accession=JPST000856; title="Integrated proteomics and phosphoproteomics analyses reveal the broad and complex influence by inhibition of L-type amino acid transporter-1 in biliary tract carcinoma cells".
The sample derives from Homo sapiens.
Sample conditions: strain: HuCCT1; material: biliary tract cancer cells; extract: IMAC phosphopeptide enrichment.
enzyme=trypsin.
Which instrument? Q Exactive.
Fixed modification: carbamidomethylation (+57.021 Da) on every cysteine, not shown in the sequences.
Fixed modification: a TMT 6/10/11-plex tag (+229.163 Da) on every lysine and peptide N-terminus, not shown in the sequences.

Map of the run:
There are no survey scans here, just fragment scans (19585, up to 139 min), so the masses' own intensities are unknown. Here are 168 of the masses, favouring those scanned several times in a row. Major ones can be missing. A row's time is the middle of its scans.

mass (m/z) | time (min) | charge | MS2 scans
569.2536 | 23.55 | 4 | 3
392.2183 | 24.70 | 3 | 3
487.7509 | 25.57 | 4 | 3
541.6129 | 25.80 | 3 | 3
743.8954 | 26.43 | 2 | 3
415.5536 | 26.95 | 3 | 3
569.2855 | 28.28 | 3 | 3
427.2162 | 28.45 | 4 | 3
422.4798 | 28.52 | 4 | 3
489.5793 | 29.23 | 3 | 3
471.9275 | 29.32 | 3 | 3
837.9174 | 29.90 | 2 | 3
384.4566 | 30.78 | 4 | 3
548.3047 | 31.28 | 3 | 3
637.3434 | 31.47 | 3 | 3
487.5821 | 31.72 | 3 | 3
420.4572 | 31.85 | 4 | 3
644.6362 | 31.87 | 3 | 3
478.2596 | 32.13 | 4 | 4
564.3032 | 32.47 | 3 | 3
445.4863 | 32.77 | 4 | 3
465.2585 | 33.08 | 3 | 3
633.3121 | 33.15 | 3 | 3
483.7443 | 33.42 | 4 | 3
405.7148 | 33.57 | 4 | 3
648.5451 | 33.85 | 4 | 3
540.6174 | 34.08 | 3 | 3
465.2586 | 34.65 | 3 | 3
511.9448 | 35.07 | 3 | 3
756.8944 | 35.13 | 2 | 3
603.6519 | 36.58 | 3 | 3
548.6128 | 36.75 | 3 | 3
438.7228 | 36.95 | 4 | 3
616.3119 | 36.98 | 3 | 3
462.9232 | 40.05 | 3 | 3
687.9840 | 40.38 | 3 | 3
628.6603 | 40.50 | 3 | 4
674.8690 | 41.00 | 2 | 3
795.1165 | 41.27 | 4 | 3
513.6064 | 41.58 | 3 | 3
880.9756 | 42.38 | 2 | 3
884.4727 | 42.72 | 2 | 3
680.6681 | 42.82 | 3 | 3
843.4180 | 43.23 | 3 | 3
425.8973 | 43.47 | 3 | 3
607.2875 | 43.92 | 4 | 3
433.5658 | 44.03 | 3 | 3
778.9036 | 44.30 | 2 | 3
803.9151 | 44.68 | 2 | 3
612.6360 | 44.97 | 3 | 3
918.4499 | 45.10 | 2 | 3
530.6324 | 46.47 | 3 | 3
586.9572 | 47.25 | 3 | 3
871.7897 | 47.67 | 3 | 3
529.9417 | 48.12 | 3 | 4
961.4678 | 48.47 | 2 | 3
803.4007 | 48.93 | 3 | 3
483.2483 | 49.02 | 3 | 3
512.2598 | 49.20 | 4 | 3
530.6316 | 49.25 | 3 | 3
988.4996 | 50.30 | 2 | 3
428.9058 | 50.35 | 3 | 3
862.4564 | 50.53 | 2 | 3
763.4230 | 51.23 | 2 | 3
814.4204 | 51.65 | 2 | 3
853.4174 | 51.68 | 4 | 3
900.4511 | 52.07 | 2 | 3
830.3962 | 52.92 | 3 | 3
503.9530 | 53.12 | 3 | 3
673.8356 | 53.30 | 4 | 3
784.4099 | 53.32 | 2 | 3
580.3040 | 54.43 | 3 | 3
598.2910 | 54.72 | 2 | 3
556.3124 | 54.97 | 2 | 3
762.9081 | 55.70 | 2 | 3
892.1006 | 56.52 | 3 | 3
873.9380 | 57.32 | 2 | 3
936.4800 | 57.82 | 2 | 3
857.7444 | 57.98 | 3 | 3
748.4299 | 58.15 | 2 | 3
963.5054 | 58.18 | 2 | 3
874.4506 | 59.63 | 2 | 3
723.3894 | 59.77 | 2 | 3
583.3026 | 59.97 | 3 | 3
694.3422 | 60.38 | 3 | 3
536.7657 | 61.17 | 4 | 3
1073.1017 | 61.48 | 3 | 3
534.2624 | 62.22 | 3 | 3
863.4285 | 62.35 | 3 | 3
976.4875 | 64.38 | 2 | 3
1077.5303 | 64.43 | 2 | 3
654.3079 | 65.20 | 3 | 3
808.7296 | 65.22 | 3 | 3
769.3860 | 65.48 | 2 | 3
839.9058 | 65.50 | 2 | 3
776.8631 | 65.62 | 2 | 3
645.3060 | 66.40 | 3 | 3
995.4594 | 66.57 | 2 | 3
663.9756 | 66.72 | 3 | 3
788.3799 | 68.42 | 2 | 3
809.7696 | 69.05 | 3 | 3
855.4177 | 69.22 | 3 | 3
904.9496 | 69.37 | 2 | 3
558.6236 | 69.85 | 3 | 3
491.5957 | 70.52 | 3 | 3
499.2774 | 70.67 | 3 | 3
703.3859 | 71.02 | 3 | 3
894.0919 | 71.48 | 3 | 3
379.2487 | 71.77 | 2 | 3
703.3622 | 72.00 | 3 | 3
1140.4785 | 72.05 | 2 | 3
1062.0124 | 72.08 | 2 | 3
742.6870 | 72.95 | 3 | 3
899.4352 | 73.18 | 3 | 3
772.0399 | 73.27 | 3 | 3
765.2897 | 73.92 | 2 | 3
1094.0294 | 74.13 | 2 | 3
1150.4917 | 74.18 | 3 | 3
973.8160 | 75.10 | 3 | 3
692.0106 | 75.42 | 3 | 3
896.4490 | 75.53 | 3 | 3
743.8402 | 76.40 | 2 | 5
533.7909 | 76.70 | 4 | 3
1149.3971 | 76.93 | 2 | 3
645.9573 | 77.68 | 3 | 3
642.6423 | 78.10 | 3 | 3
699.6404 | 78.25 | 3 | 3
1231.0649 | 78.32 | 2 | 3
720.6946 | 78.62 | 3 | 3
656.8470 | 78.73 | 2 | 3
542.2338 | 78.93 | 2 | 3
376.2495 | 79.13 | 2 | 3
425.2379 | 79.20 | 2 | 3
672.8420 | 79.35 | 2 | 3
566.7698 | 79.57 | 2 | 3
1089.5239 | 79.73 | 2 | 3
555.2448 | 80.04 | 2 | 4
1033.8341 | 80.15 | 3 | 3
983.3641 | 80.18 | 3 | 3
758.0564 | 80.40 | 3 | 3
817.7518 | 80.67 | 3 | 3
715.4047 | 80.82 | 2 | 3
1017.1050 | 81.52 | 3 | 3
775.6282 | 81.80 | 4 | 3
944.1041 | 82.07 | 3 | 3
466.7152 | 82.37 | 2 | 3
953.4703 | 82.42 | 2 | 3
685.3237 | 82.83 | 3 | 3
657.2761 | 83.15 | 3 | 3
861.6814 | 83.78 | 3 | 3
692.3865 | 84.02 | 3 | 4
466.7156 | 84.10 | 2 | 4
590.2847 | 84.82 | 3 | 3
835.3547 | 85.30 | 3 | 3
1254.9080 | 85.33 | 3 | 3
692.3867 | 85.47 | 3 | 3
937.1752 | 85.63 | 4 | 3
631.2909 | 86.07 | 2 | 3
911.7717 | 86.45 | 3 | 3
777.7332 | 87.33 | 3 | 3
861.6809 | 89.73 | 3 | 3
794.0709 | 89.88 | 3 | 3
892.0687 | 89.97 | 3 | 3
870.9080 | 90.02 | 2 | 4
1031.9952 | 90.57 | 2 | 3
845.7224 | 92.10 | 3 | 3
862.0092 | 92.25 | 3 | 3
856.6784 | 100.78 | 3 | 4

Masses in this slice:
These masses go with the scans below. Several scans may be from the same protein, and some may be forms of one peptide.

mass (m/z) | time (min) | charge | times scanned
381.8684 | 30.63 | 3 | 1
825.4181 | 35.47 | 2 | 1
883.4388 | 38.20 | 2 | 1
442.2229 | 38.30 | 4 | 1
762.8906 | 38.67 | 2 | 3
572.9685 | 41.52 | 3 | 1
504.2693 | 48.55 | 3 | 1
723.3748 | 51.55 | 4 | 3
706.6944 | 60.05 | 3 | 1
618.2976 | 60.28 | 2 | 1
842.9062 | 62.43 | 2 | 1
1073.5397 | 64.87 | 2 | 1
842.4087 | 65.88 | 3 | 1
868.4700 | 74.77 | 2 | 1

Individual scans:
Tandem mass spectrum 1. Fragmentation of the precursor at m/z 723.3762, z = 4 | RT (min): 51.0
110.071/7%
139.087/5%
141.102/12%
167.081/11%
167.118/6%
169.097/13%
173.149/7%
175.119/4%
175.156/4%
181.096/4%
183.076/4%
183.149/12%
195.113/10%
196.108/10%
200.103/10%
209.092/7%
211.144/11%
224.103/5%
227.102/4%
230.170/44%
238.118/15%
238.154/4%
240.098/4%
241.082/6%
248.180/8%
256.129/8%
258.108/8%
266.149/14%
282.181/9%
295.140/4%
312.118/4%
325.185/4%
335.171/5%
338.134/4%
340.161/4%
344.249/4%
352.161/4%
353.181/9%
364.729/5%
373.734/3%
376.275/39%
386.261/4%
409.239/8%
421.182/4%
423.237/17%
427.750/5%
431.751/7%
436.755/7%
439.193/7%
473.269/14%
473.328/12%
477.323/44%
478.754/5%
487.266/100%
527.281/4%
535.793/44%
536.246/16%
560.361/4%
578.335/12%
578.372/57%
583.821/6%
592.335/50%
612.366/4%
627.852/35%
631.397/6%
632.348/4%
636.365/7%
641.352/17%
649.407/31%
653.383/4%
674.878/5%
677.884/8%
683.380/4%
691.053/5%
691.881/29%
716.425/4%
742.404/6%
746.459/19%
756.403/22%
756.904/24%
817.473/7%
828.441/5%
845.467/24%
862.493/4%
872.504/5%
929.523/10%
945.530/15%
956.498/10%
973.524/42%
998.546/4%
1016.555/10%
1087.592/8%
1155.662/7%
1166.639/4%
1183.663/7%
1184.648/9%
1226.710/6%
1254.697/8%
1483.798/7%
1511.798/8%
Best candidate: RATASEQPLAQEPPASGGS(+79.97)PATTK
Confidence in the match: 0.98
Source protein: Ladinin-1 (LAD1, O00515)
Ion assignments: 141.102 internal PA-CO, 167.118 internal PP-CO, 169.097 internal PA, 183.149 internal PL-CO, 195.113 internal PP, 200.103 internal AQ, 209.092 internal EP-H2O, 211.144 internal PL, 227.102 internal EP, 230.170 intact tag, 238.118 internal PAS-H2O, 240.098 internal EQ-H2O, 256.129 internal PAS, 258.108 internal EQ, 266.149 internal PPA, 282.181 internal PLA, 353.181 internal PPAS, 364.729 y5-H2O++, 373.734 y5++, 376.275 y1, 423.237 b6++, 436.755 y7-H3PO4++, 477.323 y2, 478.754 b7-NH3++, 487.266 b7++, 527.281 b8-NH3++, 535.793 b8++, 560.361 y3-H2O, 578.372 y3, 583.821 b9-NH3++, 592.335 b9++, 612.366 b4-NH3, 627.852 b10++, 631.397 y4-H2O, 641.352 y12-H3PO4++, 649.407 y4, 691.881 b11++, 716.425 b5, 746.459 y5, 756.403 b12++, 756.904 b12++ M+1, 817.473 a6, 828.441 b6-NH3, 845.467 b6, 872.504 y7-H3PO4, 929.523 y8-H3PO4, 945.530 a7, 956.498 b7-NH3, 973.524 b7, 1016.555 y9-H3PO4, 1087.592 y10-H3PO4, 1155.662 a9, 1166.639 b9-NH3, 1183.663 b9, 1184.648 y11-H3PO4, 1226.710 a10, 1254.697 b10, 1483.798 a12, 1511.798 b12

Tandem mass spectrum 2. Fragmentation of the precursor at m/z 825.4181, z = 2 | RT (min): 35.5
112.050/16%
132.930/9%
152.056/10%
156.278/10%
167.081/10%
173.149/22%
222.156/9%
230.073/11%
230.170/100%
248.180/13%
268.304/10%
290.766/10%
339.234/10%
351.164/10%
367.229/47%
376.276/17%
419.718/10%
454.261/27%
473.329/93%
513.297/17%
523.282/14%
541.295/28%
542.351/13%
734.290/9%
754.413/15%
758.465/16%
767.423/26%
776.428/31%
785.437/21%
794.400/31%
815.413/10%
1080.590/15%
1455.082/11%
Best candidate: HSSPSS(+79.97)PTSPK
Confidence in the match: 0.50
Close rivals: HSSPSSPTS(+79.97)PK (0.40); HSSPS(+79.97)SPTSPK (0.05)
Source protein: Cyclin-dependent kinase 14 (CDK14, O94921)
Ion assignments, assuming the first: 230.170 intact tag, 339.234 a1, 367.229 b1, 376.276 y1, 454.261 b2, 473.329 y2, 513.297 a3, 523.282 b3-H2O, 541.295 b3, 542.351 y3-H2O, 758.465 y5, 776.428 parent-H3PO4++, 794.400 b6-H3PO4

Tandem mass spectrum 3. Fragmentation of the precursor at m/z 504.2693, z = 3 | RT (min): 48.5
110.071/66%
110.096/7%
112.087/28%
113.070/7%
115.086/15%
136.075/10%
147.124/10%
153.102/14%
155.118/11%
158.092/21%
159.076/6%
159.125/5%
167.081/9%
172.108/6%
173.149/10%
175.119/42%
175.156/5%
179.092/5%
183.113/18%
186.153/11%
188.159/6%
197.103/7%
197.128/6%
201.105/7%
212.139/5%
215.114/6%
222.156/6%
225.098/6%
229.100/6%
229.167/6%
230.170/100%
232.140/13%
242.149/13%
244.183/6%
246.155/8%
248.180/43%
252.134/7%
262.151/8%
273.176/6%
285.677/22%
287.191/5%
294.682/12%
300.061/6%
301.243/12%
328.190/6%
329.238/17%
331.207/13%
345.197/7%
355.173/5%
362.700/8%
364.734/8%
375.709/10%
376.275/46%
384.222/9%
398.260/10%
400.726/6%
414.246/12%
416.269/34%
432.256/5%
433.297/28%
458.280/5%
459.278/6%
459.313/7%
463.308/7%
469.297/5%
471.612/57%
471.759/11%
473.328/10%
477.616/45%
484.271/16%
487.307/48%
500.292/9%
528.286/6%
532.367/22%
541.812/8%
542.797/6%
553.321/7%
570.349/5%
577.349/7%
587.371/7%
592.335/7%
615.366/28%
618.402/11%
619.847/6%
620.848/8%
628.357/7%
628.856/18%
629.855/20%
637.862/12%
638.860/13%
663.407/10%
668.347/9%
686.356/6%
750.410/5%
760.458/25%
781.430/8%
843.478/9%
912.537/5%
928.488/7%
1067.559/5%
Best candidate: VSAQLDRT(+79.97)VGR
Confidence in the match: 0.99
Source protein: Mitogen-activated protein kinase kinase kinase kinase 4 (MAP4K4, O95819) (or a close relative)
Ion assignments: 112.087 Imm-R-NH3, 158.092 y1-NH3, 175.119 y1, 215.114 y2-NH3, 230.170 intact tag, 232.140 y2, 285.677 y5-H3PO4++, 301.243 a1, 329.238 b1, 331.207 y3, 398.260 b2-H2O, 414.246 y4-H3PO4, 416.269 b2, 459.313 a3, 469.297 b3-H2O, 471.612 parent-H3PO4+++, 487.307 b3, 500.292 b7++, 541.812 b8-H3PO4++, 542.797 y10-H3PO4++, 570.349 y5-H3PO4, 587.371 a4, 615.366 b4, 843.478 b6

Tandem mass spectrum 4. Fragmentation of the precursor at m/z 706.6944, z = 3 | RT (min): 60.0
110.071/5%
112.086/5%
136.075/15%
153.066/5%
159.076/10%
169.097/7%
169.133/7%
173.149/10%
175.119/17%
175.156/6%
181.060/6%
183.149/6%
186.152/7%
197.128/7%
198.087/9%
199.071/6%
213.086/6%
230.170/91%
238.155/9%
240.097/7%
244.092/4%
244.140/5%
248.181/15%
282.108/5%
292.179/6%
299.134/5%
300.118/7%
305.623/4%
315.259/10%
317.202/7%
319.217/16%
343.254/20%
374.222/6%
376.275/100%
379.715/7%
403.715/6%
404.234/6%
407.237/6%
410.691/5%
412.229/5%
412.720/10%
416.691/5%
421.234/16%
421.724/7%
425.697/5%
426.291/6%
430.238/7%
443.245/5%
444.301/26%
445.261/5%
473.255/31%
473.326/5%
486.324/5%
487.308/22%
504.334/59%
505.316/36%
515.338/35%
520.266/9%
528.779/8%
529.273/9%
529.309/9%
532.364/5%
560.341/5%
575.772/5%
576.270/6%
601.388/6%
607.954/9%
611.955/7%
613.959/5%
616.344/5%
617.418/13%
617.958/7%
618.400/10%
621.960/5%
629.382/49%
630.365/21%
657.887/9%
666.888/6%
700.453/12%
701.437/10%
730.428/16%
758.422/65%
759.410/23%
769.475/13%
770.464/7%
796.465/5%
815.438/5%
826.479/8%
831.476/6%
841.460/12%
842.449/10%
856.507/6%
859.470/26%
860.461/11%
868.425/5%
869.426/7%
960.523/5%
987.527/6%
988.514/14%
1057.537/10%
Best candidate: LTANETQS(+79.97)ASSTLQK selected as M+1
Confidence in the match: 0.35
Close rivals: LTANETQ(+0.98)SASS(+79.97)TLQK (0.20); LTANETQSAS(+79.97)STLQK selected as M+1 (0.15); LTANETQSASS(+79.97)TLQK selected as M+1 (0.15)
Source protein: a variant or close relative of Mitogen-activated protein kinase kinase kinase kinase 4 (MAP4K4, O95819)
Ion assignments, assuming the first: 230.170 intact tag, 315.259 a1, 343.254 b1, 376.275 y1, 426.291 b2-H2O, 444.301 b2, 486.324 y2-H2O, 487.308 y2-NH3, 504.334 y2, 515.338 b3, 601.388 a4, 617.418 y3, 629.382 b4, 700.453 y4-H2O, 701.437 y4-NH3, 730.428 a5, 758.422 b5, 831.476 a6, 841.460 b6-H2O, 842.449 b6-NH3, 859.470 b6, 987.527 b7

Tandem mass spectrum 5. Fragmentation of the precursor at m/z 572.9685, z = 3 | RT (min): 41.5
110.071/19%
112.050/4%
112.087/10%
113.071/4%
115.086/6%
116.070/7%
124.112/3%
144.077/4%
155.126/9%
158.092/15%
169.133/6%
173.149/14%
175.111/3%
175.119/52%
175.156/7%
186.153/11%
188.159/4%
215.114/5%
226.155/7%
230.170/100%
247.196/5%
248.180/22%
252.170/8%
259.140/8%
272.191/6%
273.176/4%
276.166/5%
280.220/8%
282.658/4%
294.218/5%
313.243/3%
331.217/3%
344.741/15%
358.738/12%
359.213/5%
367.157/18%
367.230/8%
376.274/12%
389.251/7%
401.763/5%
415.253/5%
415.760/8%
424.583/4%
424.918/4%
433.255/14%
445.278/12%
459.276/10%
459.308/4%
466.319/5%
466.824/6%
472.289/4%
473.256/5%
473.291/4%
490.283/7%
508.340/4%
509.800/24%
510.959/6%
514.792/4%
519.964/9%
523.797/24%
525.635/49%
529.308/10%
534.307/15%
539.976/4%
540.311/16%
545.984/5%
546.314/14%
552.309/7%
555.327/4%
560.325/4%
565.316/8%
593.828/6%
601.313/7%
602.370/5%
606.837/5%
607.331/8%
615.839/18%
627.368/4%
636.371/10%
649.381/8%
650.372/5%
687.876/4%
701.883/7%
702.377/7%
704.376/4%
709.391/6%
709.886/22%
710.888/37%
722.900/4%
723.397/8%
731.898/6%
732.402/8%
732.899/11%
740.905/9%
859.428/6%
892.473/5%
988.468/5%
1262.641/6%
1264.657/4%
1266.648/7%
Best candidate: KENSET(+79.97)TLTR
Confidence in the match: 0.65
Close rivals: KENSETT(+79.97)LTR (0.35)
Source protein: Ladinin-1 (LAD1, O00515)
Ion assignments, assuming the first: 112.087 Imm-R-NH3, 158.092 y1-NH3, 175.119 y1, 230.170 intact tag, 259.140 y2-NH3, 276.166 y2, 294.218 b1++, 358.738 b2++, 389.251 y3, 415.760 b3++, 459.276 b4++, 472.289 y4-H2O, 514.792 b5-H2O++, 523.797 b5++, 540.311 parent-H3PO4+++, 565.316 b6-H3PO4++, 615.839 b7-H3PO4++, 702.377 y6-H3PO4, 722.900 b9-H3PO4++

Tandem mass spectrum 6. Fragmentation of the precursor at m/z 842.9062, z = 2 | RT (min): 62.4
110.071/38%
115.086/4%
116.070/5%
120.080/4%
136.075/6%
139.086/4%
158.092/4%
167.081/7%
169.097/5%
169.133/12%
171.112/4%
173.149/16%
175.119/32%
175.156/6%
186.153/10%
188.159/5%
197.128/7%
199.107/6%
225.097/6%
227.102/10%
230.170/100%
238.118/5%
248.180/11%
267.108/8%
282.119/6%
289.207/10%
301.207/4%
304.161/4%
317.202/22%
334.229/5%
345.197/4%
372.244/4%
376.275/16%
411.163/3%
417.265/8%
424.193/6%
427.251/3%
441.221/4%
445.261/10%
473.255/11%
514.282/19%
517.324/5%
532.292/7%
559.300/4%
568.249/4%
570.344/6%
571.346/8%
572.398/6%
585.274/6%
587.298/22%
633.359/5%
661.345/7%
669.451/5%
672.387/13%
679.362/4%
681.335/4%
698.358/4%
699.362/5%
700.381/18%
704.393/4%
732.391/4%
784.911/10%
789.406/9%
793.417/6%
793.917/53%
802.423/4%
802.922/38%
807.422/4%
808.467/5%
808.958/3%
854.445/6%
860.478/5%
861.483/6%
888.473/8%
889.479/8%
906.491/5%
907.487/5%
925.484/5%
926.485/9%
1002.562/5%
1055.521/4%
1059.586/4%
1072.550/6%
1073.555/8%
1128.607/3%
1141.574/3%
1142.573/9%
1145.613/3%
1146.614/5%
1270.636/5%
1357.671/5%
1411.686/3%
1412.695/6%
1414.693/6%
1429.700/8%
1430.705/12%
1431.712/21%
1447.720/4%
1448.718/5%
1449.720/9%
Best candidate: SQS(+79.97)FAGVLGSHER selected as M+1
Confidence in the match: 0.99
Source protein: Rho family-interacting cell polarization regulator 1 (RIPOR1, Q6ZS17)
Ion assignments: 110.071 Imm-H, 120.080 Imm-F, 158.092 y1-NH3, 175.119 y1, 230.170 intact tag, 282.119 internal GSH, 289.207 a1, 304.161 y2, 317.202 b1, 411.163 internal GSHE, 417.265 a2, 424.193 y3-NH3, 427.251 b2-H2O, 441.221 y3, 445.261 b2, 514.282 b3-H3PO4, 568.249 y5-NH3, 585.274 y5, 661.345 b4-H3PO4, 681.335 y6-NH3, 698.358 y6, 699.362 y6 M+1, 732.391 b5-H3PO4, 789.406 b6-H3PO4, 793.417 parent-H3PO4++, 793.917 parent-H3PO4++ M+1, 854.445 y8, 888.473 b7-H3PO4, 889.479 b7-H3PO4 M+1, 925.484 y9, 926.485 y9 M+1, 1055.521 y10-NH3, 1072.550 y10, 1073.555 y10 M+1, 1141.574 y11-H3PO4, 1142.573 y11-H3PO4 M+1, 1145.613 b10-H3PO4, 1146.614 b10-H3PO4 M+1

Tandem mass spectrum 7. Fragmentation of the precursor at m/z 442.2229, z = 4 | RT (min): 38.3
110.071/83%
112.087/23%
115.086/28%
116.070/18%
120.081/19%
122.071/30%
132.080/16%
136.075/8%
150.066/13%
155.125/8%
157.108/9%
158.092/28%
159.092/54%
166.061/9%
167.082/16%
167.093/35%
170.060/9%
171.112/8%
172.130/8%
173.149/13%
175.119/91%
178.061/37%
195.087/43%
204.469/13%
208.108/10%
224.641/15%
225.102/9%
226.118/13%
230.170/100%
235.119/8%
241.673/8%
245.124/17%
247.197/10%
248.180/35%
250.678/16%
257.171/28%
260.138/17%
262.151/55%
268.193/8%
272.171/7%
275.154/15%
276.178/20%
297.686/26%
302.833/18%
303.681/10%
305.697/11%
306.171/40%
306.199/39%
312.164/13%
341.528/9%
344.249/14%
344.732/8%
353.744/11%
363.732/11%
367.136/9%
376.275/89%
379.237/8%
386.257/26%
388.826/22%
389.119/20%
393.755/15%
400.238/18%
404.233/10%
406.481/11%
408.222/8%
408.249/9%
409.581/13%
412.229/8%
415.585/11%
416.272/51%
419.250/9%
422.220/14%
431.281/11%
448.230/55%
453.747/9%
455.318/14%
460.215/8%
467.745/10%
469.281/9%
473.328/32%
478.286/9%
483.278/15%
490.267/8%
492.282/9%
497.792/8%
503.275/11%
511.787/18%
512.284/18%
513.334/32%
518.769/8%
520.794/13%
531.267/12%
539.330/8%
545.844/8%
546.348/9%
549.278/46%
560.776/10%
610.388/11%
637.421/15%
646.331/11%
Best candidate: RRS(+79.97)PQEGPTWSR
Confidence in the match: 0.99
Source protein: Centrosomal protein of 170 kDa protein B (CEP170B, Q9Y4F5)
Ion assignments: 112.087 Imm-R-NH3, 157.108 y1-H2O, 158.092 y1-NH3, 159.092 Imm-W, 175.119 y1, 230.170 intact tag, 245.124 y2-NH3, 262.151 y2, 306.199 b3-H3PO4++, 312.164 b5+++, 448.230 y3, 467.745 b5++, 483.278 b6-H3PO4++, 511.787 b7-H3PO4++, 512.284 b7-H3PO4++ M+1, 531.267 y4-H2O, 549.278 y4, 560.776 b7++, 646.331 y5

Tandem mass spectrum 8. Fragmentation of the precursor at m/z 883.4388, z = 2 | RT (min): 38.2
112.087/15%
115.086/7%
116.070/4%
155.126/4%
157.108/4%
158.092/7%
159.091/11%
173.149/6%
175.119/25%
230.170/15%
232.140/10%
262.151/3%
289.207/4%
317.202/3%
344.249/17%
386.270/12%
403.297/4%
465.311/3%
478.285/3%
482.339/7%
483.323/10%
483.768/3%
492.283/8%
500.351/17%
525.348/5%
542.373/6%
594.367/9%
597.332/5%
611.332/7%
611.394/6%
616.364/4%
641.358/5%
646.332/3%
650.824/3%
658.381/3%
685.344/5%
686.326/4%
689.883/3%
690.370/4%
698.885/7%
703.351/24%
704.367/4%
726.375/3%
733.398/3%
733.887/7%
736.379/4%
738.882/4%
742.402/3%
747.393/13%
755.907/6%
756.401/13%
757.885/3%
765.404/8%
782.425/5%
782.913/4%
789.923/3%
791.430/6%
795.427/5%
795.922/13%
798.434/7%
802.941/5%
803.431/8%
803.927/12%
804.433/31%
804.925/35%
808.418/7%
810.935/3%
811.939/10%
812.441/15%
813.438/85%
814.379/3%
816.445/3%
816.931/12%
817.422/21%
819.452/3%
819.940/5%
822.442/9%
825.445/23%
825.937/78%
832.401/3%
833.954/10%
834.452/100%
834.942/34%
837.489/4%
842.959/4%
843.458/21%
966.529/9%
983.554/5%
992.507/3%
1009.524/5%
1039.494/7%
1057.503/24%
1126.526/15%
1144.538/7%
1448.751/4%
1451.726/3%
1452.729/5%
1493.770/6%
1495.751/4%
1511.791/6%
The same neutral mass as scan 7, in a different charge state and at about the same time. Recurring here: that scan's y1, y2 and y5.
Best candidate: RRS(+79.97)PQEGPTWSR
Confidence in the match: 0.75
Close rivals: RRSPQEGPTWS(+79.97)R (0.15); RRSPQEGPT(+79.97)WSR (0.10)
Source protein: Centrosomal protein of 170 kDa protein B (CEP170B, Q9Y4F5)
Ion assignments, assuming the first: 112.087 Imm-R-NH3, 157.108 y1-H2O, 158.092 y1-NH3, 159.091 Imm-W, 175.119 y1, 230.170 intact tag, 262.151 y2, 386.270 b1, 525.348 b2-NH3, 542.373 b2, 611.394 b3-H3PO4, 646.332 y5, 650.824 b9-H2O++, 685.344 y6-H2O, 686.326 y6-NH3, 703.351 y6, 747.393 b11-H3PO4++, 814.379 y7-H2O, 832.401 y7, 834.452 parent-H3PO4++, 1039.494 y9-H2O, 1057.503 y9, 1126.526 y10-H3PO4, 1493.770 b11-H3PO4

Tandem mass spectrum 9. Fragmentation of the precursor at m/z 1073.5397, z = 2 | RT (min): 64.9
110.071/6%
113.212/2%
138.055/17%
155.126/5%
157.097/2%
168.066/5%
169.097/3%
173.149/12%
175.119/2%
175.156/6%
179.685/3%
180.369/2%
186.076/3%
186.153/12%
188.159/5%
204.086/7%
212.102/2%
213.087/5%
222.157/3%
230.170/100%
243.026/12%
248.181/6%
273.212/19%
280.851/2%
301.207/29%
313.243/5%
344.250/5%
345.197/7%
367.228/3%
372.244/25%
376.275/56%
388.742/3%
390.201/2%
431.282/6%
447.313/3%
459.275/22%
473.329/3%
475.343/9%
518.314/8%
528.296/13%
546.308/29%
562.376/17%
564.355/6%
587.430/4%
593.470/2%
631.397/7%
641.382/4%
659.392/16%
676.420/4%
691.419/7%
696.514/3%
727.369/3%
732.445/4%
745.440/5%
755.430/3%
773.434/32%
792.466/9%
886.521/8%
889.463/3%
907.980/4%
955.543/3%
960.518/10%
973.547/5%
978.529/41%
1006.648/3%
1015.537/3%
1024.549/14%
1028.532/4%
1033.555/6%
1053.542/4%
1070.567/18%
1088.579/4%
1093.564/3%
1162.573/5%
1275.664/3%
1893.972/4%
Best candidate: AASSLNLS(+79.97)N(+0.98)GETESVK
Confidence in the match: 0.90
Source protein: Mitogen-activated protein kinase kinase kinase kinase 4 (MAP4K4, O95819)
Ion assignments: 230.170 intact tag, 273.212 a1, 301.207 b1, 344.250 a2, 372.244 b2, 376.275 y1, 431.282 a3, 459.275 b3, 475.343 y2, 518.314 a4, 528.296 b4-H2O, 546.308 b4, 562.376 y3, 631.397 a5, 641.382 b5-H2O, 659.392 b5, 691.419 y4, 745.440 a6, 755.430 b6-H2O, 773.434 b6, 792.466 y5, 886.521 b7, 955.543 b8-H3PO4, 960.518 y7-H2O, 978.529 y7, 1024.549 parent-H3PO4++, 1070.567 b9-H3PO4, 1093.564 y8, 1162.573 y9-H3PO4, 1275.664 y10-H3PO4

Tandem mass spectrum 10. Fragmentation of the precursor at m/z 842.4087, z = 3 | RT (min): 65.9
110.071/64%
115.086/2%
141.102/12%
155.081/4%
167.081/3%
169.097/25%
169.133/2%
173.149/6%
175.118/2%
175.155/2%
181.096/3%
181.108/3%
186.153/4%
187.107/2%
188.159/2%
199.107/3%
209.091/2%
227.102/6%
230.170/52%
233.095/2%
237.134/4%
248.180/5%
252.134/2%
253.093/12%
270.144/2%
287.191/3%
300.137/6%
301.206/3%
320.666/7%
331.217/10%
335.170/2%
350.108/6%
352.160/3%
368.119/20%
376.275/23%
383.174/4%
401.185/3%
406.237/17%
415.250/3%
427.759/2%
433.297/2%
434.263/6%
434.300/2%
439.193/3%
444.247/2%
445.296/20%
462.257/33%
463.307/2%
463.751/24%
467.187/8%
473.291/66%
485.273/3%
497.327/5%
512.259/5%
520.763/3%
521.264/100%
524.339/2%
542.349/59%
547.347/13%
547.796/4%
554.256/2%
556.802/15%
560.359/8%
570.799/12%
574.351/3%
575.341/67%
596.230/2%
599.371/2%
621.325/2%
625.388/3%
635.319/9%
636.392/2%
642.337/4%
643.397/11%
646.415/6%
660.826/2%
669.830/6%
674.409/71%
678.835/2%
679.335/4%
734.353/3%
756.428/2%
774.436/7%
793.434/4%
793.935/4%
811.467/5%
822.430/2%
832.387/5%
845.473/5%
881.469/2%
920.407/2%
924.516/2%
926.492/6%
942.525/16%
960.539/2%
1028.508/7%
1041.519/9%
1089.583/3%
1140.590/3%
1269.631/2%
Best candidate: TMIVHDDVESEPAMTPS(+79.97)K
Confidence in the match: 0.65
Close rivals: TMIVHDDVESEPAMT(+79.97)PSK (0.30)
Source protein: Mitogen-activated protein kinase kinase kinase kinase 4 (MAP4K4, O95819)
Ion assignments, assuming the first: 110.071 Imm-H, 141.102 internal PA-CO, 169.097 internal PA, 181.096 internal TP-H2O, 199.107 internal TP, 209.091 internal EP-H2O, 227.102 internal EP, 230.170 intact tag, 233.095 internal MT, 237.134 internal VH, 253.093 internal HD, 300.137 internal PAM, 320.666 y3++, 331.217 b1, 352.160 internal VHD, 368.119 internal HDD, 376.275 y1, 401.185 internal PAMT, 406.237 b5++, 434.263 a2, 444.247 b2-H2O, 445.296 y2-H3PO4, 462.257 b2, 463.751 b6++, 467.187 internal VHDD, 512.259 b7-H2O++, 521.264 b7++, 542.349 y3-H3PO4, 547.347 a3, 570.799 b8++, 575.341 b3, 635.319 b9++, 643.397 y4-H3PO4, 646.415 a4, 669.830 b10-H2O++, 674.409 b4, 678.835 b10++, 679.335 b10++ M+1, 734.353 b11-H2O++, 774.436 y5-H3PO4, 811.467 b5, 845.473 y6-H3PO4, 926.492 b6, 942.525 y7-H3PO4, 1041.519 b7, 1140.590 b8, 1269.631 b9

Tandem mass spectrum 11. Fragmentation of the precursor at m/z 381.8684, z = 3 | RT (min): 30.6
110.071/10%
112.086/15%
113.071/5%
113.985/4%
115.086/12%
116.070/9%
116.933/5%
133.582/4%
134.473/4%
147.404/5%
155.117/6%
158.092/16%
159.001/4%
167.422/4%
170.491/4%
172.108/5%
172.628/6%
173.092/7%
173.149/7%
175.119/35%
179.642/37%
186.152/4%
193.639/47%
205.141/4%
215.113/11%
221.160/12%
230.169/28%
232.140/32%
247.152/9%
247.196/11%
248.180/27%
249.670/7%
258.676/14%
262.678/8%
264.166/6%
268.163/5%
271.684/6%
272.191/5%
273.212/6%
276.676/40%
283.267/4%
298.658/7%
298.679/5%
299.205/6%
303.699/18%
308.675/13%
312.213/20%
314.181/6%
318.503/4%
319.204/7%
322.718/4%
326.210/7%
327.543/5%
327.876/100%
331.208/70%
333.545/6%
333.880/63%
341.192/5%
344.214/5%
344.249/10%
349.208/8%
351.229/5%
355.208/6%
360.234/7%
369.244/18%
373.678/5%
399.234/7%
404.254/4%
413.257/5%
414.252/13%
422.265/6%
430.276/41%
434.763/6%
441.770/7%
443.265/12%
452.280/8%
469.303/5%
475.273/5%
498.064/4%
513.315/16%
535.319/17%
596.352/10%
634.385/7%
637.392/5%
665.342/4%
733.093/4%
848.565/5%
Best candidate: RM(+15.99)T(+79.97)VVGR
Confidence in the match: 0.99
Source protein: FAS-associated factor 2 (FAF2, Q96CS3)
Ion assignments: 112.086 Imm-R-NH3, 158.092 y1-NH3, 175.119 y1, 193.639 b1++, 215.113 y2-NH3, 230.169 intact tag, 232.140 y2, 308.675 b3-H3PO4++, 314.181 y3-NH3, 331.208 y3, 349.208 parent-H3PO4+++, 430.276 y4, 513.315 y5-H3PO4

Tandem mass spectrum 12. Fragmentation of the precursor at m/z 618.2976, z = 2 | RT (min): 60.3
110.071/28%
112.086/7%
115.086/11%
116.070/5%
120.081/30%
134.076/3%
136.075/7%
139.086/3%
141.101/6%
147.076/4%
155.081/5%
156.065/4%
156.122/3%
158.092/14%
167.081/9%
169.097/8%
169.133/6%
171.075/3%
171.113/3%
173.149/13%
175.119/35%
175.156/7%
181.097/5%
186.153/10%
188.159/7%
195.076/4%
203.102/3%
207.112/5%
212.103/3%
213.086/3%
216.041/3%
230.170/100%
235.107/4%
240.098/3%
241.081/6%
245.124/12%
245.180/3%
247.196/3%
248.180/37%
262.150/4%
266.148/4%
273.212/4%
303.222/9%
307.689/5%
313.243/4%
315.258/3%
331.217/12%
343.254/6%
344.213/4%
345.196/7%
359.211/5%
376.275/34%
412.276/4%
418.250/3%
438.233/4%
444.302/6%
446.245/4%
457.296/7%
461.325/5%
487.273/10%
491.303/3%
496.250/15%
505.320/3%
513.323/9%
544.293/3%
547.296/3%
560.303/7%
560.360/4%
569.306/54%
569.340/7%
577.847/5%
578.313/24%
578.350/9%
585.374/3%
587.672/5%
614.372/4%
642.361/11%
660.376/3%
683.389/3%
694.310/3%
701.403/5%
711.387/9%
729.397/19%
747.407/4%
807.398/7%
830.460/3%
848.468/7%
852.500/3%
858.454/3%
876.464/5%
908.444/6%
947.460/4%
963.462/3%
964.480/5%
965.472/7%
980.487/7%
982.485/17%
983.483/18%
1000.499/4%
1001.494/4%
Best candidate: TLS(+79.97)ESFSR
Confidence in the match: 0.90
Close rivals: TLSES(+79.97)FSR (0.05)
Source protein: Cyclin-dependent kinase 14 (CDK14, O94921)
Ion assignments, assuming the first: 112.086 Imm-R-NH3, 120.081 Imm-F, 158.092 y1-NH3, 175.119 y1, 230.170 intact tag, 245.124 y2-NH3, 262.150 y2, 303.222 a1, 331.217 b1, 444.302 b2, 496.250 y4, 513.323 b3-H3PO4, 569.306 parent-H3PO4++, 642.361 b4-H3PO4, 694.310 y6-H3PO4, 729.397 b5-H3PO4, 807.398 y7-H3PO4, 876.464 b6-H3PO4

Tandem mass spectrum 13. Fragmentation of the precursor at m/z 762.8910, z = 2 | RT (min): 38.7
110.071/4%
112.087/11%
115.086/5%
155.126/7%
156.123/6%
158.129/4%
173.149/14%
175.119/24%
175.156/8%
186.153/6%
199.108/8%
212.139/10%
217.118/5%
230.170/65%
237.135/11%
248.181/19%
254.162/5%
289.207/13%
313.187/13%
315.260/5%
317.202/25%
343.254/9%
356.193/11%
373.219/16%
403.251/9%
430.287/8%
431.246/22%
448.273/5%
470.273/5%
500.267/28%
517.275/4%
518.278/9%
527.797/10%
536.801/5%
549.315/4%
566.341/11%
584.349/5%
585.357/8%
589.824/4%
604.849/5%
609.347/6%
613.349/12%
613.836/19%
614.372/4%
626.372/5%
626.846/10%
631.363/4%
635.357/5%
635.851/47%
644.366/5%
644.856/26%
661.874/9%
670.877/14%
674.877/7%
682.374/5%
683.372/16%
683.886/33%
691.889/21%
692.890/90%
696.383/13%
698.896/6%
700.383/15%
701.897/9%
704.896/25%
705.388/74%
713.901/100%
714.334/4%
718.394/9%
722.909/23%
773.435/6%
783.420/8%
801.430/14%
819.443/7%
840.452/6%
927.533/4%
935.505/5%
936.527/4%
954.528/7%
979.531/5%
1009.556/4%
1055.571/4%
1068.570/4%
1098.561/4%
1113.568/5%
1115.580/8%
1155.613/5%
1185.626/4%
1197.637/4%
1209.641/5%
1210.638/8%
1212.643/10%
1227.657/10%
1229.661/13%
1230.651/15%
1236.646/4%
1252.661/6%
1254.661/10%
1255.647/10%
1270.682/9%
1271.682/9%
Best candidate: SNSLST(+79.97)PRPTR
Confidence in the match: 0.95
Source protein: Centrosomal protein of 170 kDa protein B (CEP170B, Q9Y4F5)
Ion assignments: 112.087 Imm-R-NH3, 175.119 y1, 230.170 intact tag, 289.207 a1, 317.202 b1, 356.193 y3-NH3, 373.219 y3, 403.251 a2, 431.246 b2, 500.267 b3-H2O, 518.278 b3, 527.797 b8-H3PO4++, 609.347 y5-NH3, 613.349 b4-H2O, 626.372 y5, 626.846 b10-H3PO4++, 631.363 b4, 700.383 b5-H2O, 713.901 parent-H3PO4++, 718.394 b5, 801.430 b6-H3PO4

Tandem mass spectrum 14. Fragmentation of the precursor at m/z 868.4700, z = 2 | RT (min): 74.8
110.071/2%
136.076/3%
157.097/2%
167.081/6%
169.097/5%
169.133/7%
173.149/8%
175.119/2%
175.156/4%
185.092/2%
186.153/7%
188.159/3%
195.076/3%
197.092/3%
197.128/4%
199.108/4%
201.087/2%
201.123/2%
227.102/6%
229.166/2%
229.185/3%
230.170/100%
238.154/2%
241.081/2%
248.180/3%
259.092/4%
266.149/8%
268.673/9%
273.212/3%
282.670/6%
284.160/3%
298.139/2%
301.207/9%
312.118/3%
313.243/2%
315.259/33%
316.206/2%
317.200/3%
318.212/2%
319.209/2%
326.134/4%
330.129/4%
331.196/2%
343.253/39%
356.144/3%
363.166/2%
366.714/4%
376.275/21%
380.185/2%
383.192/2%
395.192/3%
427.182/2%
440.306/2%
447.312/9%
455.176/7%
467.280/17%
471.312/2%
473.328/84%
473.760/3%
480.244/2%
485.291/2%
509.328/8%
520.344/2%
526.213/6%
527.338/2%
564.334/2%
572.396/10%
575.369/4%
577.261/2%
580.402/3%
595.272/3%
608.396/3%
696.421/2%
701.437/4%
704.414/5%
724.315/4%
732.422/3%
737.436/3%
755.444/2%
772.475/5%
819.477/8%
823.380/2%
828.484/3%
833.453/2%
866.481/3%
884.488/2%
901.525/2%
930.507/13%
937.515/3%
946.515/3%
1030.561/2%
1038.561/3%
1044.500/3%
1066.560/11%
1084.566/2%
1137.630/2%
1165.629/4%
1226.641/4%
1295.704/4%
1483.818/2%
Best candidate: LPS(+79.97)VEEAEVPK
Confidence in the match: 0.99
Source protein: Ladinin-1 (LAD1, O00515)
Ion assignments: 230.170 intact tag, 312.118 internal EEA-H2O, 315.259 a1, 330.129 internal EEA, 343.253 b1, 376.275 y1, 440.306 b2, 473.328 y2, 509.328 b3-H3PO4, 572.396 y3, 608.396 b4-H3PO4, 701.437 y4, 737.436 b5-H3PO4, 755.444 y5-NH3, 772.475 y5, 819.477 parent-H3PO4++, 866.481 b6-H3PO4, 884.488 y6-NH3, 901.525 y6, 937.515 b7-H3PO4, 1030.561 y7, 1066.560 b8-H3PO4, 1165.629 b9-H3PO4, 1295.704 y10-H3PO4

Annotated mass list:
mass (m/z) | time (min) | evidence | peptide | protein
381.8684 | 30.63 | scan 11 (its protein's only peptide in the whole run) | RM(+15.99)T(+79.97)VVGR | FAF2 (rests on one peptide)
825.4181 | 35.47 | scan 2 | HSSPSS(+79.97)PTSPK (site uncertain) | CDK14
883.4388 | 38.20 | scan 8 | RRS(+79.97)PQEGPTWSR (site uncertain) | CEP170B
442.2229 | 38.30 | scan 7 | RRS(+79.97)PQEGPTWSR | CEP170B
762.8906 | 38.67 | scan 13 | SNSLST(+79.97)PRPTR | CEP170B
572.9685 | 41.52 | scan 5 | KENSET(+79.97)TLTR (site uncertain) | LAD1
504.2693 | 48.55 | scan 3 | VSAQLDRT(+79.97)VGR | MAP4K4 (or a close relative)
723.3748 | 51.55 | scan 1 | RATASEQPLAQEPPASGGS(+79.97)PATTK | LAD1
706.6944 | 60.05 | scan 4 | LTANETQS(+79.97)ASSTLQK selected as M+1 (modification uncertain) | a variant or close relative of MAP4K4
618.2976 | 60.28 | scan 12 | TLS(+79.97)ESFSR (site uncertain) | CDK14
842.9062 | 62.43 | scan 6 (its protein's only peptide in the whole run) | SQS(+79.97)FAGVLGSHER selected as M+1 | RIPOR1 (rests on one peptide)
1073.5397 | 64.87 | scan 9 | AASSLNLS(+79.97)N(+0.98)GETESVK | MAP4K4
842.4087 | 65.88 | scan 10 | TMIVHDDVESEPAMTPS(+79.97)K (site uncertain) | MAP4K4
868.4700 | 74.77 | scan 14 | LPS(+79.97)VEEAEVPK | LAD1

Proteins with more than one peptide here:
- Scans 1, 5 and 14: 3 peptides of Ladinin-1 (LAD1, O00515). These scans cover residues 62-72, 283-306 and 382-391 of its 517 residues.
- Scans 2 and 12: 2 peptides of Cyclin-dependent kinase 14 (CDK14, O94921). These scans cover residues 22-29 and 118-128 of its 469 residues.
- Scans 3, 4, 9 and 10: 4 peptides of Mitogen-activated protein kinase kinase kinase kinase 4 (MAP4K4, O95819) or of its close relatives.
- Scans 7, 8 and 13: 2 peptides of Centrosomal protein of 170 kDa protein B (CEP170B, Q9Y4F5). These scans cover residues 770-781 and 1112-1122 of its 1589 residues.